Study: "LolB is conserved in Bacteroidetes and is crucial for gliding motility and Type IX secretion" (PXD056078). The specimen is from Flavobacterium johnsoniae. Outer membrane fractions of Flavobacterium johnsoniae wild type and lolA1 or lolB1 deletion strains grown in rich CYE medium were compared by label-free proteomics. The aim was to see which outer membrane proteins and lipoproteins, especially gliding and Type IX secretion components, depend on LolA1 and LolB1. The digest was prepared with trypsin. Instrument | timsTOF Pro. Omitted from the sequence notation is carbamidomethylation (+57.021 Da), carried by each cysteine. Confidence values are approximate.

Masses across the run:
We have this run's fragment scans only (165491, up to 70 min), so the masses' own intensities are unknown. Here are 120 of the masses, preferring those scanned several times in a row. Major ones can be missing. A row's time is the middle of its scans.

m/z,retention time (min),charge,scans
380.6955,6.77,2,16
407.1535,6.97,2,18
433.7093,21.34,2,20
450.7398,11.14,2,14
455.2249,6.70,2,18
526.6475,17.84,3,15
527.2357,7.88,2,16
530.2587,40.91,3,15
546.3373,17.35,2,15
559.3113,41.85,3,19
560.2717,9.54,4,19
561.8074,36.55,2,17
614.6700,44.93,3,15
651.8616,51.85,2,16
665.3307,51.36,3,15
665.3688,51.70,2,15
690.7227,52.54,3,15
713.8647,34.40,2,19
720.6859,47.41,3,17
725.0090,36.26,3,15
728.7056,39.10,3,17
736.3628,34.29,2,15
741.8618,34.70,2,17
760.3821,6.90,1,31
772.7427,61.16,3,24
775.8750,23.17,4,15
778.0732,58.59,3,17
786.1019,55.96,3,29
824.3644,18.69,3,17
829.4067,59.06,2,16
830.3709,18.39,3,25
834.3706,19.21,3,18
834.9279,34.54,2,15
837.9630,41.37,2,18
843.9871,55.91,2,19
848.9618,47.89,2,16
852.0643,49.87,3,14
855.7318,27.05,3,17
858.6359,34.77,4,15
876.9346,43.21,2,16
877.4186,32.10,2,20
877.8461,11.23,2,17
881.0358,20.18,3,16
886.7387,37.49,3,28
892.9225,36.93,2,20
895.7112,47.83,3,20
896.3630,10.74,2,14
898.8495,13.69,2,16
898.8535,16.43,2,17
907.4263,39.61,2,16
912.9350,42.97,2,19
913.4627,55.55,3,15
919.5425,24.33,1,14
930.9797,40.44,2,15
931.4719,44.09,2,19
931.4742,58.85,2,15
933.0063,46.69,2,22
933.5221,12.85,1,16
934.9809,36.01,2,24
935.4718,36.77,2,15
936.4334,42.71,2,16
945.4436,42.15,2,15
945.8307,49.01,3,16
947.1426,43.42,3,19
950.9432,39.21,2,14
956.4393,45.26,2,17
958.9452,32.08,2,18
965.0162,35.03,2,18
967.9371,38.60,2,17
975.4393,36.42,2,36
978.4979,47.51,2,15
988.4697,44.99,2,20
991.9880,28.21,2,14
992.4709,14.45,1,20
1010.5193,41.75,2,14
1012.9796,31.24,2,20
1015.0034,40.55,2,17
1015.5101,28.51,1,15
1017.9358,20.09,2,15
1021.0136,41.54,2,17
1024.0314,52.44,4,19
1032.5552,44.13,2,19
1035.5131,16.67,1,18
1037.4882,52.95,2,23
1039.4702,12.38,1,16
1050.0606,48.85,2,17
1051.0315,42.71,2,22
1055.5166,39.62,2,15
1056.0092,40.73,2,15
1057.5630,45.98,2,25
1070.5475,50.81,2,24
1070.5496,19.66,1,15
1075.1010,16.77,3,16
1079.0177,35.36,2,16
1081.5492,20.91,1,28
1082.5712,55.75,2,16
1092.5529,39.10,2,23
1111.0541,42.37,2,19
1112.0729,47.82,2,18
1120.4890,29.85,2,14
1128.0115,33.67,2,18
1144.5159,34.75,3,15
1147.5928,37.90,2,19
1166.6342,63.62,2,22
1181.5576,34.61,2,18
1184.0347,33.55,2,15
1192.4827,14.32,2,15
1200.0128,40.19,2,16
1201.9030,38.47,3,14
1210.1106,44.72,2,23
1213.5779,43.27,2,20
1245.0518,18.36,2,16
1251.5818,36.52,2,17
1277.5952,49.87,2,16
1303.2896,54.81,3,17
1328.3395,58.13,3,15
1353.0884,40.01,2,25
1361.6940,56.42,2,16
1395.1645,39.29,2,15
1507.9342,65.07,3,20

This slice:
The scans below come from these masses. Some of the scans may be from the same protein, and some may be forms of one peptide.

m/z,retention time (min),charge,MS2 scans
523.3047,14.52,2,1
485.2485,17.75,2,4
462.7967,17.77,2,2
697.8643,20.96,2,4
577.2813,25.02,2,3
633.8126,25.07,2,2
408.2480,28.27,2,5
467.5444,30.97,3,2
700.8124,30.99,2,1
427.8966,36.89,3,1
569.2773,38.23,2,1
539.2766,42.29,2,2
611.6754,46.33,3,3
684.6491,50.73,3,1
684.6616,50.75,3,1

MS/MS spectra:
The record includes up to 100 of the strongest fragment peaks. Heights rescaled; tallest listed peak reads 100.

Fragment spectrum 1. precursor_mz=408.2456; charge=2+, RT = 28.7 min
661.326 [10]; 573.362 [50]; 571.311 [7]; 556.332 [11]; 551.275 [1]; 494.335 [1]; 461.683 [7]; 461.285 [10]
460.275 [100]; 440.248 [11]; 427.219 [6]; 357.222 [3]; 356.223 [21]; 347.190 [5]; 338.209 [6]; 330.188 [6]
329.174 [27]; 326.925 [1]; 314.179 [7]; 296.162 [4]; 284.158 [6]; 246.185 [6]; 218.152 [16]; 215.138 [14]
What each peak is: 218.152 is y2 +AK | 347.190 is y3 +E | 460.275 is y4 +L | 573.362 is y5 +L | 356.223 is b3 +ELL | 556.332 is y5-NH3 | 338.209 is b3-H2O | 215.138 is a2
Leading candidate: ELLLEAK [highly likely]

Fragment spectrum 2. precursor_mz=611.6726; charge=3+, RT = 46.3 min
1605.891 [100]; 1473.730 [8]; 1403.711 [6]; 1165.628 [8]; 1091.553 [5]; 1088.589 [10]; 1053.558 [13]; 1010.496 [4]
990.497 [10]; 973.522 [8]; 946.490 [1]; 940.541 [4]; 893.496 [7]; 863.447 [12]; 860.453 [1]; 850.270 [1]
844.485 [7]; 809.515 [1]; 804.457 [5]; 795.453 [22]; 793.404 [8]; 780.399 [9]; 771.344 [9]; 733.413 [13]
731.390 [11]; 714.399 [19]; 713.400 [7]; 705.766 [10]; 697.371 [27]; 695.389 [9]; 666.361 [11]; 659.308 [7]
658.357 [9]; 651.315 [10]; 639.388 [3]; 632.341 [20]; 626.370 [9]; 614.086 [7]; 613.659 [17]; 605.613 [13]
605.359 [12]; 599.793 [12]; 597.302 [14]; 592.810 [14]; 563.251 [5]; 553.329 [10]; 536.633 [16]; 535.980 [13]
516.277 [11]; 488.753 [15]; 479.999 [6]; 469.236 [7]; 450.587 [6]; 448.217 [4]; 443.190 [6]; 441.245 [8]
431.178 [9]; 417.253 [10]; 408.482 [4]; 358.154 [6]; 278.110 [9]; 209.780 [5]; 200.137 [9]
What each peak is: 731.390 is y6 | 844.485 is y7 +L | 973.522 is y8 +E | 658.357 is y11++ +NLD | 632.341 is b6 | 860.453 is b8 +LD | 713.400 is y6-H2O | 592.810 is y10-NH3++
Leading candidate: LALGYNLDELQNQITK [about even]

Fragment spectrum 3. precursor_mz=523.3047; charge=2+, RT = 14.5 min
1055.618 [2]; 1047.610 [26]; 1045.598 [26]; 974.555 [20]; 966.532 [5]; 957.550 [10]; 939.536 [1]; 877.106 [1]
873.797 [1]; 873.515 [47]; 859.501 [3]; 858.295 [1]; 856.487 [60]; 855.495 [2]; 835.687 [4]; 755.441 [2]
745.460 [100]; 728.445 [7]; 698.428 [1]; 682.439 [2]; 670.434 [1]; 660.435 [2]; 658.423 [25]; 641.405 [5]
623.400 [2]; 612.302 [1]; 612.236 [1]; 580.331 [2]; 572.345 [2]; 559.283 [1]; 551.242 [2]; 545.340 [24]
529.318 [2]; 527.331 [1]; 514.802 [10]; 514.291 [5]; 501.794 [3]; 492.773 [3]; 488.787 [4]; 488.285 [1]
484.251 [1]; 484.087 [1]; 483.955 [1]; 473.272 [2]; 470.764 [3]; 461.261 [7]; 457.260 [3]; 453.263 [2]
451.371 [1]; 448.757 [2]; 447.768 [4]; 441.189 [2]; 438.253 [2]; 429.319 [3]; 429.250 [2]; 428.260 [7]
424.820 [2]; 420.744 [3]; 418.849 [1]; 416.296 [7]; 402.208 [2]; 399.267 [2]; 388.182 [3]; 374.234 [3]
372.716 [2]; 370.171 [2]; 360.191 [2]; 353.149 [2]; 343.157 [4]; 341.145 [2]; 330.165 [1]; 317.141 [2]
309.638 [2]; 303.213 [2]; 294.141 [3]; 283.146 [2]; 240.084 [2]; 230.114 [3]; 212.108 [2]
What each peak is: 303.213 is y2 +KR | 416.296 is y3 +I | 545.340 is y4 +E | 658.423 is y5 +L | 745.460 is y6 +S | 873.515 is y7 +Q | 974.555 is y8 +T | 388.182 is b4 | 399.267 is y3-NH3 | 527.331 is y4-H2O | 855.495 is y7-H2O | 856.487 is y7-NH3 | 428.260 is y7-H2O++ | 370.171 is b4-H2O | 612.302 is b6-H2O | 1045.598 is precursor | 230.114 is internal-TQ | 330.165 is internal-SLE
Leading candidate: ATQSLEIKR [almost certain]

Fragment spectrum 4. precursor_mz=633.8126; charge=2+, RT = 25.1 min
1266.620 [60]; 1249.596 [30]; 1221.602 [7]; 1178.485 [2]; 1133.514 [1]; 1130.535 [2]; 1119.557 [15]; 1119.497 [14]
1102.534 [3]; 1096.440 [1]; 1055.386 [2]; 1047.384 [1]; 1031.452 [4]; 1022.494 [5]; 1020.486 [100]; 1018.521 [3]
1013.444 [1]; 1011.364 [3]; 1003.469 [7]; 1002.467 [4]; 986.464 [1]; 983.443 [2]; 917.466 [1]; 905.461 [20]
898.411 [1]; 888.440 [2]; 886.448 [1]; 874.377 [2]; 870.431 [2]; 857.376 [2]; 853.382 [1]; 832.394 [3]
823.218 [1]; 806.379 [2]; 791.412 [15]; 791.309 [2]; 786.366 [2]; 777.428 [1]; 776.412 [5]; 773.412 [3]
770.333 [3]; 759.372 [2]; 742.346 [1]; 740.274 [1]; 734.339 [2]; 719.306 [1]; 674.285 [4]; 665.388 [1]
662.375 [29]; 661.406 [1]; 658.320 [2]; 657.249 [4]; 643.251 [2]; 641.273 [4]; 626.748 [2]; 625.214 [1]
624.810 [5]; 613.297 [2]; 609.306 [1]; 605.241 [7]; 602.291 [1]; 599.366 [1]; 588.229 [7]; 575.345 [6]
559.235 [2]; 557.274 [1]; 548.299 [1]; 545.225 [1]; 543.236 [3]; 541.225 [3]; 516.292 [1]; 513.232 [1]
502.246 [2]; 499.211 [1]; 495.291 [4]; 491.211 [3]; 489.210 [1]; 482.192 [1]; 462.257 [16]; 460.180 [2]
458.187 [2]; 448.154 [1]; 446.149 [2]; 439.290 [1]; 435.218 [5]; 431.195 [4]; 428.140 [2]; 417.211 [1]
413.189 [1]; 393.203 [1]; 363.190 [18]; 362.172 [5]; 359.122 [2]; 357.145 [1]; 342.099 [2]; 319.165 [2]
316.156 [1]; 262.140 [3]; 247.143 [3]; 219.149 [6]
What each peak is: 262.140 is y2 +DK | 363.190 is y3 +T | 462.257 is y4 +V | 575.345 is y5 +I | 662.375 is y6 +S | 791.412 is y7 +E | 905.461 is y8 +N | 1020.486 is y9 +D | 1119.557 is y10 +V | 247.143 is b2 +FV | 362.172 is b3 +D | 773.412 is y7-H2O | 888.440 is y8-NH3 | 1002.467 is y9-H2O | 1003.469 is y9-NH3 | 1102.534 is y10-NH3 | 588.229 is b5-NH3 | 674.285 is b6-H2O | 219.149 is a2 | 624.810 is precursor-H2O++ | 1266.620 is precursor | 359.122 is internal-DNE | 458.187 is internal-VDNE
Leading candidate: FVDNESIVTDK [almost certain]

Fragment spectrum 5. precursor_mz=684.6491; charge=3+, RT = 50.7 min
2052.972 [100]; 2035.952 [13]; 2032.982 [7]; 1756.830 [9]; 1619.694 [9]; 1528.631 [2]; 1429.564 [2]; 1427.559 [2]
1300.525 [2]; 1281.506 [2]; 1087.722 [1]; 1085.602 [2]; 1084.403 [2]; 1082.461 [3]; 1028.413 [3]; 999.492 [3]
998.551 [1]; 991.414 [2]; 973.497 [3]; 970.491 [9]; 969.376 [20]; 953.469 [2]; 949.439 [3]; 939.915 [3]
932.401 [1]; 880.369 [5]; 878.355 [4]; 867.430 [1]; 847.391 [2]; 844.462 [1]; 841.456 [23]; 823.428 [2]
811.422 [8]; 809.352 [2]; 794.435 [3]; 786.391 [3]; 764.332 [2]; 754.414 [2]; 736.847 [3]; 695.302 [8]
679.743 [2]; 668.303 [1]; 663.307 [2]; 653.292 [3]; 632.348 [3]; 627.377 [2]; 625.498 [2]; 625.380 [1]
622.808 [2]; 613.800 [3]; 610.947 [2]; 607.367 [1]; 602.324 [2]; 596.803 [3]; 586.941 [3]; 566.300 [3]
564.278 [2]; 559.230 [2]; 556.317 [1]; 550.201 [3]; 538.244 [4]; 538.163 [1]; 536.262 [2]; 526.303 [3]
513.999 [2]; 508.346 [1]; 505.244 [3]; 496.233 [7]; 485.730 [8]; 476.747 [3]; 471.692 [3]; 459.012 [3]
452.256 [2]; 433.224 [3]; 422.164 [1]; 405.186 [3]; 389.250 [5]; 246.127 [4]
What each peak is: 389.250 is y3 +TLR | 526.303 is y4 +H | 625.380 is y5 +V | 754.414 is y6 +E | 841.456 is y7 +S | 970.491 is y8 +E | 433.224 is b4 | 695.302 is b6 +MM | 809.352 is b7 +N | 969.376 is b8 +C | 1082.461 is b9 +L | 1427.559 is b12 +ESE | 607.367 is y5-H2O | 823.428 is y7-H2O | 953.469 is y8-NH3 | 476.747 is y8-H2O++ | 613.800 is y10-NH3++ | 1281.506 is b11-NH3
Leading candidate: [-17.0265]-QLAHMMNCLESEVHTLR [almost certain]

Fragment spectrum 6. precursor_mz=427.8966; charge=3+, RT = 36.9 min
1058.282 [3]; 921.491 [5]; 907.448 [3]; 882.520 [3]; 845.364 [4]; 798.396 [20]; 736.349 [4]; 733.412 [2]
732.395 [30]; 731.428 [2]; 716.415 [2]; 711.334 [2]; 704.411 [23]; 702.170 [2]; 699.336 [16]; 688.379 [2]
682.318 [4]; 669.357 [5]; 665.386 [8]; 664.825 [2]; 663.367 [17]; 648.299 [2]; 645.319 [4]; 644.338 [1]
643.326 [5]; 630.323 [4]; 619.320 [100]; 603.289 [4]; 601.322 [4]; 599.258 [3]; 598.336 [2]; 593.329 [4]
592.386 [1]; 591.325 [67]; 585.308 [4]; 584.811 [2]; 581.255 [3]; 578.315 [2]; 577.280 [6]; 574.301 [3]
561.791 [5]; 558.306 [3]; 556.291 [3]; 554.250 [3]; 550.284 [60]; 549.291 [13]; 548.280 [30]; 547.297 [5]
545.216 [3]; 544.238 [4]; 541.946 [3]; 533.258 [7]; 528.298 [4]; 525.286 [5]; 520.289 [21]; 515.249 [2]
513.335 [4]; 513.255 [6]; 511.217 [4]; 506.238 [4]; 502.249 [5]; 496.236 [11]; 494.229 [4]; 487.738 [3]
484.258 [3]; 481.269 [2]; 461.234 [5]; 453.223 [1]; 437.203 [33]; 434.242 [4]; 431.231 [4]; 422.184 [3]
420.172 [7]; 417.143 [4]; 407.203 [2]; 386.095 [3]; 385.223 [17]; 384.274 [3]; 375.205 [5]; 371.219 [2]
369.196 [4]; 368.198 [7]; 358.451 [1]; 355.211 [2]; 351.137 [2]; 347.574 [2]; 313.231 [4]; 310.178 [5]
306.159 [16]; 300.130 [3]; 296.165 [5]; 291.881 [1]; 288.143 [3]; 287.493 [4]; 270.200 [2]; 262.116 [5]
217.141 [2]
What each peak is: 306.159 is y2 +MR | 437.203 is y3 +M | 550.284 is y4 +L | 663.367 is y5 +I | 584.811 is y9++ | 385.223 is b3 +LRD | 548.280 is b4 +Y | 619.320 is b5 +A | 732.395 is b6 +I | 420.172 is y3-NH3 | 533.258 is y4-NH3 | 368.198 is b3-NH3 | 520.289 is a4 | 591.325 is a5 | 704.411 is a6 | 506.238 is internal-RDYA
Leading candidate: LRDYAILMMR [almost certain]

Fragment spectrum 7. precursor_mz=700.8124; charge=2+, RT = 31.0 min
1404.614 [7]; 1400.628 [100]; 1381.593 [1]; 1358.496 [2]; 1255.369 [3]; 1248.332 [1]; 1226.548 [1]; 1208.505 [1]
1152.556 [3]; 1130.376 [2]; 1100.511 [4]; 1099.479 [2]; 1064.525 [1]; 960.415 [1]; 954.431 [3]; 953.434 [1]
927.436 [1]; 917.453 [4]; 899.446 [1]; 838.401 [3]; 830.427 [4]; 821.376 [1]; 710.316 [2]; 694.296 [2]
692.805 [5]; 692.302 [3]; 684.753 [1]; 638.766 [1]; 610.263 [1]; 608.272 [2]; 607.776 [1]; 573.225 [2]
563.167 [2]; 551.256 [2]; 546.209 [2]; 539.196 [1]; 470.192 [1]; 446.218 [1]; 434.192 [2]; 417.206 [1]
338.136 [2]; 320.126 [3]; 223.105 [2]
What each peak is: 434.192 is y4 | 710.316 is y6 +FE | 953.434 is y8 +DK | 1100.511 is y9 +F | 607.776 is y10++ +N | 838.401 is b6 | 546.209 is b4-NH3 | 821.376 is b6-NH3 | 1208.505 is b10-H2O | 692.302 is precursor-NH3++ | 1400.628 is precursor | 692.805 is precursor-NH3++ isotope
Leading candidate: WNFDKFEGSDR [highly likely]

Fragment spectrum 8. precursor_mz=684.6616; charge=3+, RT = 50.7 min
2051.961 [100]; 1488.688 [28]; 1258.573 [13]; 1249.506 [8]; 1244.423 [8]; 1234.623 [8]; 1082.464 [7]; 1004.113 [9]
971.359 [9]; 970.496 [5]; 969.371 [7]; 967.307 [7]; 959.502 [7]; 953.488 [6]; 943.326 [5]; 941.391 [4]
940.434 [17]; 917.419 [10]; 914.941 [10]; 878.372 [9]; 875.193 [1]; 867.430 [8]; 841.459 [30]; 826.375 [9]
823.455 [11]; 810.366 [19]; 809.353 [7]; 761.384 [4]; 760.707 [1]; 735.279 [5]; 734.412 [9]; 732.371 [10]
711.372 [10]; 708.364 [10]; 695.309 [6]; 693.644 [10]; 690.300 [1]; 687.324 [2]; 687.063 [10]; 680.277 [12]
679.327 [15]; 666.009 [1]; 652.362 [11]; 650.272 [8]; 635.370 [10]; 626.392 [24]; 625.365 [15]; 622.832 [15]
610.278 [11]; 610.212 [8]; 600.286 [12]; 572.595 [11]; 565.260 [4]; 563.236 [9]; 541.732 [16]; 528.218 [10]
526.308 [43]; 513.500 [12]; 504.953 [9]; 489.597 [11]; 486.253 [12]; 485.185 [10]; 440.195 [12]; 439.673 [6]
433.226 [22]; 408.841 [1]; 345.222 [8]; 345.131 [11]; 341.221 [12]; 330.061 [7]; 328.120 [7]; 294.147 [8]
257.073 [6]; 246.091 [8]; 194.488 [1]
The same precursor as scan 5 and at about the same time. Recurring here: scan 5's b4, b6, b7, b8, b9, y4, y7 and y8.
What each peak is: 526.308 is y4 | 841.459 is y7 +SEV | 970.496 is y8 +E | 679.327 is y11++ +NCL | 1488.688 is y12 +M | 810.366 is y13++ +M | 433.226 is b4 | 695.309 is b6 +MM | 809.353 is b7 +N | 969.371 is b8 +C | 485.185 is b8++ | 1082.464 is b9 +L | 541.732 is b9++ | 823.455 is y7-H2O
Leading candidate: [-17.0265]-QLAHMMNCLESEVHTLR [highly likely]

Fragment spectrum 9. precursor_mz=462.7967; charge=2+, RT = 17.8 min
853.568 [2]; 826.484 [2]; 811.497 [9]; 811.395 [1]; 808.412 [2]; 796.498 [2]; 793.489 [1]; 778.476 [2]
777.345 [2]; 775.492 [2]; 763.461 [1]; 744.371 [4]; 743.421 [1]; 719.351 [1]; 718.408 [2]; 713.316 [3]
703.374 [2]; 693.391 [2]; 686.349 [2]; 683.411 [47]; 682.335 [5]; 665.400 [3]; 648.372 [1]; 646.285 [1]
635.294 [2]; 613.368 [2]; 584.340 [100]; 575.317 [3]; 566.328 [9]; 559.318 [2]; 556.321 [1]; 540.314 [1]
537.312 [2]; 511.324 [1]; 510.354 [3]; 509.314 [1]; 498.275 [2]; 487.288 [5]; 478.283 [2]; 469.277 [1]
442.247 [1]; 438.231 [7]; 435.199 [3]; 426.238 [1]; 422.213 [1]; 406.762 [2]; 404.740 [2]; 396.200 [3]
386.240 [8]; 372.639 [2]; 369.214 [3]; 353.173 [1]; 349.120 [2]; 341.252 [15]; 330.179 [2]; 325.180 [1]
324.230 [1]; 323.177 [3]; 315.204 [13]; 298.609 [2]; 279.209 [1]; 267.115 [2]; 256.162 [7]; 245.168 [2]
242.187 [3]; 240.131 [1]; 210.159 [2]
What each peak is: 315.204 is y3 +PAK | 386.240 is y4 +A | 487.288 is y5 +T | 584.340 is y6 +P | 683.411 is y7 +V | 811.497 is y8 +K | 242.187 is b2 +IK | 341.252 is b3 +V | 778.476 is b8 | 369.214 is y4-NH3 | 469.277 is y5-H2O | 566.328 is y6-H2O | 665.400 is y7-H2O | 793.489 is y8-H2O | 324.230 is b3-NH3
Leading candidate: IKVPTAPAK [almost certain]

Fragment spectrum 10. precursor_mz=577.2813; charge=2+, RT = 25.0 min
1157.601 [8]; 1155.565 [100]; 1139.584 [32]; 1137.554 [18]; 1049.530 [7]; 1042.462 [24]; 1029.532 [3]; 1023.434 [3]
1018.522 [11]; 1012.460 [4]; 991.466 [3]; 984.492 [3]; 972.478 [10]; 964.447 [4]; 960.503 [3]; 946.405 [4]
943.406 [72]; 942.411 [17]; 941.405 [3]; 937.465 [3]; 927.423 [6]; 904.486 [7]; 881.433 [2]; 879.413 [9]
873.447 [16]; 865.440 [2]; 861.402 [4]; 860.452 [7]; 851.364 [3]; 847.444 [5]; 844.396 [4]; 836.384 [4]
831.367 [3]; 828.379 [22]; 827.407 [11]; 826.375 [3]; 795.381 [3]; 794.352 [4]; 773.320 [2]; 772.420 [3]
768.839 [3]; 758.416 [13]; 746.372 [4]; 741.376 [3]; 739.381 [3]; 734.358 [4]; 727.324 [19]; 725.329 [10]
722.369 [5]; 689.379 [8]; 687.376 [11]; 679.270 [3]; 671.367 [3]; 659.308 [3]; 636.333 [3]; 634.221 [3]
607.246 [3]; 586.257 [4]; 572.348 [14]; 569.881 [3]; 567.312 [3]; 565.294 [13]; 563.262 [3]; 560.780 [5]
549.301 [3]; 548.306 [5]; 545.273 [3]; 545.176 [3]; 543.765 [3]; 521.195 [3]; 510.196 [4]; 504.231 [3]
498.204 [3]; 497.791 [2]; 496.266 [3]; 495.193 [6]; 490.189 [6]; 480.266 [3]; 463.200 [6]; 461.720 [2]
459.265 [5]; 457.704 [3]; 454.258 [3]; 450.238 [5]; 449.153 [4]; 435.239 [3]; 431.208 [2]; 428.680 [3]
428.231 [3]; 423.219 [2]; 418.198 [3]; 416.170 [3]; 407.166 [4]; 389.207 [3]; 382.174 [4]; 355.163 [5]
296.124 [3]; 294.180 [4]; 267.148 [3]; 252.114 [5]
What each peak is: 294.180 is y2 +FK | 423.219 is y3 +E | 565.294 is y5 +AA | 725.329 is y6 +C | 826.375 is y7 +T | 941.405 is y8 +D | 1023.434 is y9-NH3
Leading candidate: LVDTCAAEFK [highly likely]

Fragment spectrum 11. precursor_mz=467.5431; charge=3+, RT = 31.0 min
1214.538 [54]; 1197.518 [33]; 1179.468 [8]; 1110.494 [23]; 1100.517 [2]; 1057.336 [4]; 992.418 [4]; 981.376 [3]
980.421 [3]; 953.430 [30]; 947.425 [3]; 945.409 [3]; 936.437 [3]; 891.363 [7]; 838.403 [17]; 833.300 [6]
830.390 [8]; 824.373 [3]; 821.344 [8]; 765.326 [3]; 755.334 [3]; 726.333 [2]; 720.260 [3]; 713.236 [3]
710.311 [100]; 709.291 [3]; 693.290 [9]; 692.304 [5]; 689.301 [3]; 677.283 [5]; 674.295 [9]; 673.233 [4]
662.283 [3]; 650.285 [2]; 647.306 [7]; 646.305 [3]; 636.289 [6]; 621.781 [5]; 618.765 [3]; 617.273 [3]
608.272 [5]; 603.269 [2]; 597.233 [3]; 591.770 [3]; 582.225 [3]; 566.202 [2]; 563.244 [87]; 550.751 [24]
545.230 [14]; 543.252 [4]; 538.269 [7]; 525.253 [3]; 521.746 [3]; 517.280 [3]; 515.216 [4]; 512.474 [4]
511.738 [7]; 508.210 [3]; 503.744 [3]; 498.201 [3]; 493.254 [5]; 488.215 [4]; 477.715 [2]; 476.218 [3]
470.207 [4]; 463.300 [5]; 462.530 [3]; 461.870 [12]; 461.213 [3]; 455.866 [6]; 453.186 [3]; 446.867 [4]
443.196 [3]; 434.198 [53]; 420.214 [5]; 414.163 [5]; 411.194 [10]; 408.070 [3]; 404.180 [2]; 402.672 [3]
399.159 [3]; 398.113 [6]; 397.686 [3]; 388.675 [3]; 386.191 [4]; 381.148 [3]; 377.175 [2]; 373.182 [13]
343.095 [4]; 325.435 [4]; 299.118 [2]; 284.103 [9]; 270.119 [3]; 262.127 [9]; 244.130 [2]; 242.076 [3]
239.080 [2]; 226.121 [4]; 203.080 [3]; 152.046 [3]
Same neutral mass as scan 7, at another charge and at about the same time. Shared peaks include that scan's b6, y4, y6, y8 and y9.
What each peak is: 377.175 is y3 +SDR | 434.198 is y4 +G | 563.244 is y5 +E | 710.311 is y6 +F | 953.430 is y8 +DK | 1100.517 is y9 +F | 550.751 is y9++ | 1214.538 is y10 +N | 838.403 is b6 | 545.230 is y5-H2O | 692.304 is y6-H2O | 693.290 is y6-NH3 | 411.194 is y7-NH3++ | 1197.518 is y10-NH3 | 284.103 is b2-NH3 | 674.295 is b5-NH3 | 461.870 is precursor-NH3+++ | 244.130 is internal-DK
Leading candidate: WNFDKFEGSDR [almost certain]

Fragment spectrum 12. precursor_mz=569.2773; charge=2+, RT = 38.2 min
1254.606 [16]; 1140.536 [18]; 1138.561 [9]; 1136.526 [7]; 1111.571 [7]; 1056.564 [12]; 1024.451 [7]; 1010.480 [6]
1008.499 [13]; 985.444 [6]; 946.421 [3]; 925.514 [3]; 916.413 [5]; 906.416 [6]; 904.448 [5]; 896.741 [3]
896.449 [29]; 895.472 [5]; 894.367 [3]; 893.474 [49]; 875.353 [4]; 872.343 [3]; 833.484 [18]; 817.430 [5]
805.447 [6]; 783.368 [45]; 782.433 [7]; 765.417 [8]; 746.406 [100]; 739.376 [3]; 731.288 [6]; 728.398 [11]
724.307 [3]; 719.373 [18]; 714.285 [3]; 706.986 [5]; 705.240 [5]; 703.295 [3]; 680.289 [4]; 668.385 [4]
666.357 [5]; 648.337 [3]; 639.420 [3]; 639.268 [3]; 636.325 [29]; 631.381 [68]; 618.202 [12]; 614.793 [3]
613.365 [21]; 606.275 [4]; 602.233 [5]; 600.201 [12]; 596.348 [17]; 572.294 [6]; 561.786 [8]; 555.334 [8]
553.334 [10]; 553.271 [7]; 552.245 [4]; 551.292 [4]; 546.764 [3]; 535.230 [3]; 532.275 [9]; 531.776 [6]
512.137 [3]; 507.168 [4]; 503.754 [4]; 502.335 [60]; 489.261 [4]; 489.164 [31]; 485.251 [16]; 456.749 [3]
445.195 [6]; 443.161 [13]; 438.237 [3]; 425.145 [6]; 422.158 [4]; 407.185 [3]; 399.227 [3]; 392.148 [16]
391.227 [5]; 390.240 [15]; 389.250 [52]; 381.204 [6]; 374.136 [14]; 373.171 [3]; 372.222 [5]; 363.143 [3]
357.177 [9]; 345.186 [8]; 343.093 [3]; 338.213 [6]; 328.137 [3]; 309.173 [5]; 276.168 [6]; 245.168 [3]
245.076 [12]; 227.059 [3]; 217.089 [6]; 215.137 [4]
What each peak is: 276.168 is y2 +TR | 389.250 is y3 +L | 502.335 is y4 +L | 631.381 is y5 +E | 746.406 is y6 +D | 893.474 is y7 +F | 1008.499 is y8 +D | 245.076 is b2 +ED | 392.148 is b3 +F | 507.168 is b4 +D | 372.222 is y3-NH3 | 613.365 is y5-H2O | 728.398 is y6-H2O | 438.237 is y7-H2O++ | 374.136 is b3-H2O | 489.164 is b4-H2O | 618.202 is b5-H2O | 731.288 is b6-H2O | 215.137 is internal-LT
Leading candidate: EDFDELLTR [almost certain]

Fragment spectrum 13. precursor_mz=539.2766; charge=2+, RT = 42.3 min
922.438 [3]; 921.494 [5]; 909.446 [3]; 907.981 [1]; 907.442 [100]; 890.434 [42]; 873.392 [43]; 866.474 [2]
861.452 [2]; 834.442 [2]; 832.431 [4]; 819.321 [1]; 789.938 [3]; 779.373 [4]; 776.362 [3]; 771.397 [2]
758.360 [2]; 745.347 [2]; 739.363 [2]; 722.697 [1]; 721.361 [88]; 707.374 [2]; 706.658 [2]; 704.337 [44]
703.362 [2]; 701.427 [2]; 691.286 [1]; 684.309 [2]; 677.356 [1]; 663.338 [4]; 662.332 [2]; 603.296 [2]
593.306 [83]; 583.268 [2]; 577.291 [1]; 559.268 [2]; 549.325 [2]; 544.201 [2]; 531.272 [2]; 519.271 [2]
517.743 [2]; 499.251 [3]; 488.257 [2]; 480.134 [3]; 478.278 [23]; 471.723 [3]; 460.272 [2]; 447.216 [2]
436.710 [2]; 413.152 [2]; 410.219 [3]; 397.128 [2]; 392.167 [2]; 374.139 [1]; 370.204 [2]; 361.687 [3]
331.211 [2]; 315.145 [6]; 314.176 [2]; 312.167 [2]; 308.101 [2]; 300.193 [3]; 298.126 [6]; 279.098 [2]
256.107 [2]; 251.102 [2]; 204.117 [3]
What each peak is: 331.211 is y3 +GVR | 478.278 is y4 +F | 593.306 is y5 +D | 721.361 is y6 +Q | 907.442 is y7 +W | 704.337 is y6-NH3 | 315.145 is internal-WQ
Leading candidate: GIWQDFGVR [almost certain]

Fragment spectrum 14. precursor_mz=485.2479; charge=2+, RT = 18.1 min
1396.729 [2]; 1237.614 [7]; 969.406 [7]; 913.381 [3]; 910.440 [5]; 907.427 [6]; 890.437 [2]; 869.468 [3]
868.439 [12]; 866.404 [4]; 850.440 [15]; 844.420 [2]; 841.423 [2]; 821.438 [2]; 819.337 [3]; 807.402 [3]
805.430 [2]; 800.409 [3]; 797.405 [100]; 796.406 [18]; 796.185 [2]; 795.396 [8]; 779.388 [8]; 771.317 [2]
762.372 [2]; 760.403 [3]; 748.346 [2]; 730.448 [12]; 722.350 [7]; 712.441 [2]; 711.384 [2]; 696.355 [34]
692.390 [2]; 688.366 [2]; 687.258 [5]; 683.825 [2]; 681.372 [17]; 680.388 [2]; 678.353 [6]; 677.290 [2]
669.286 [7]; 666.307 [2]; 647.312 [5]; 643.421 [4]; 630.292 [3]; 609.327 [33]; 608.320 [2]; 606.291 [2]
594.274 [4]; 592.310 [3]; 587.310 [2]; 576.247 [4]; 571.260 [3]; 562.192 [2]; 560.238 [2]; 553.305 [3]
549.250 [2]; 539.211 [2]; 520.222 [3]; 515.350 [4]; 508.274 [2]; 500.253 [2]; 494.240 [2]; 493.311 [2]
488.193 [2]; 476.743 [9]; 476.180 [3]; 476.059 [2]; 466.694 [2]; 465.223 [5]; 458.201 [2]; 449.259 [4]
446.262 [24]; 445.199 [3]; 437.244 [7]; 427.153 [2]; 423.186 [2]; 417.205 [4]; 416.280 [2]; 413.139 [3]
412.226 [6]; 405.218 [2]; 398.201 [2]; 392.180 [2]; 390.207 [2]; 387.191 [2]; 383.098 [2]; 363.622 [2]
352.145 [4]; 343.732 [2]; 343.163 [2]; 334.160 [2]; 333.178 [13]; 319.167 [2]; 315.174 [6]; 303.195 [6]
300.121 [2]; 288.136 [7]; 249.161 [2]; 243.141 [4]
What each peak is: 333.178 is y3 +EGK | 446.262 is y4 +L | 609.327 is y5 +Y | 696.355 is y6 +S | 797.405 is y7 +T | 868.439 is y8 +A | 678.353 is y6-H2O | 779.388 is y7-H2O | 390.207 is y7-H2O++ | 850.440 is y8-H2O | 343.163 is b4-H2O | 748.346 is b7-H2O | 476.743 is precursor-NH3++ | 423.186 is internal-ATSY
Leading candidate: TATSYLEGK [almost certain]

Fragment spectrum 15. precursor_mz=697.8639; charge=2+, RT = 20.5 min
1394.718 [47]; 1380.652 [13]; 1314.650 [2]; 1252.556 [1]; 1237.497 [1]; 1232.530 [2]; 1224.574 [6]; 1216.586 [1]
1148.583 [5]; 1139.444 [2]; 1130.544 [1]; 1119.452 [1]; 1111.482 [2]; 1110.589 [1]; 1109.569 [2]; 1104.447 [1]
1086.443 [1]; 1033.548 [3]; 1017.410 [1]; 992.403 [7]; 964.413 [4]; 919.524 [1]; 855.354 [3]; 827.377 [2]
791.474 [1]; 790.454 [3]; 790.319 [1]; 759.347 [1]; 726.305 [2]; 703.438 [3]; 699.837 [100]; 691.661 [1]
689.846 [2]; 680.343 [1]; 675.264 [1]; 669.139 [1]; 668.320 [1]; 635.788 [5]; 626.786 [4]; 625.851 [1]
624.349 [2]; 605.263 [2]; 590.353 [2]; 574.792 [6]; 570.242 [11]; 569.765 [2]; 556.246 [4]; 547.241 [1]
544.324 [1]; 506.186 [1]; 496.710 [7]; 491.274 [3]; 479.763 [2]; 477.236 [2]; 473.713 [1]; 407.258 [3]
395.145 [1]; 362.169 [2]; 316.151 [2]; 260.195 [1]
Relative to scan 4, the neutral mass is about 128.10 Da heavier. Shared peaks include that scan's b3. Shifted by that mass: that scan's y4 to 590.353 (y5 here), y5 to 703.438 (y6 here), y7 to 919.524 (y8 here), y8 to 1033.548 (y9 here), y9 to 1148.583 (y10 here).
What each peak is: 491.274 is y4 | 590.353 is y5 +V | 703.438 is y6 +I | 790.454 is y7 +S | 919.524 is y8 +E | 1033.548 is y9 +N | 1148.583 is y10 +D | 574.792 is y10++ | 362.169 is b3 +FVD | 605.263 is b5 +NE | 675.264 is b6-NH3 | 1394.718 is precursor
Leading candidate: FVDNESIVTDKK [highly likely]

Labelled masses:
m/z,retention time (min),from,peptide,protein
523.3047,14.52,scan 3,ATQSLEIKR,Carbamoyl-phosphate synthase large subunit (A0A1M7DXS4)
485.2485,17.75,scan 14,TATSYLEGK,Carbamoyl-phosphate synthase large subunit (A0A1M7DXS4)
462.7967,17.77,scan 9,IKVPTAPAK,Carbamoyl-phosphate synthase large subunit (A0A1M7DXS4)
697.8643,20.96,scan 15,FVDNESIVTDKK,Carbamoyl-phosphate synthase large subunit (A0A1M7DXS4)
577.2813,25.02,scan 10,LVDTCAAEFK,Carbamoyl-phosphate synthase large subunit (A0A1M7DXS4)
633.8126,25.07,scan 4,FVDNESIVTDK,Carbamoyl-phosphate synthase large subunit (A0A1M7DXS4)
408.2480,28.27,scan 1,ELLLEAK,Carbamoyl-phosphate synthase large subunit (A0A1M7DXS4)
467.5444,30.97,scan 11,WNFDKFEGSDR,Carbamoyl-phosphate synthase large subunit (A0A1M7DXS4)
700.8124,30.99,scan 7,WNFDKFEGSDR,Carbamoyl-phosphate synthase large subunit (A0A1M7DXS4)
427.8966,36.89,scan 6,LRDYAILMMR,Carbamoyl-phosphate synthase large subunit (A0A1M7DXS4)
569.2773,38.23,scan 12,EDFDELLTR,Carbamoyl-phosphate synthase large subunit (A0A1M7DXS4)
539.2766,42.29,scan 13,GIWQDFGVR,Carbamoyl-phosphate synthase large subunit (A0A1M7DXS4)
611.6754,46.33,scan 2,LALGYNLDELQNQITK (uncertain),"Carbamoyl-phosphate synthase large subunit (A0A1M7DXS4), if the peptide is right"
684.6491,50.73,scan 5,[-17.0265]-QLAHMMNCLESEVHTLR,Carbamoyl-phosphate synthase large subunit (A0A1M7DXS4)
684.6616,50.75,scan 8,[-17.0265]-QLAHMMNCLESEVHTLR,Carbamoyl-phosphate synthase large subunit (A0A1M7DXS4)

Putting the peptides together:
- Scans 1, 3, 4, 5, 6, 7, 8, 9, 10, 11, 12, 13, 14 and 15: 12 peptides of Carbamoyl-phosphate synthase large subunit (SAMN05444388_10380, A0A1M7DXS4). These scans cover residues 107-115, 140-157, 187-195, 265-274, 363-373, 399-407, 486-492, 500-516, 527-536 and 558-569 of its 951 residues. Scan 2 may belong here too.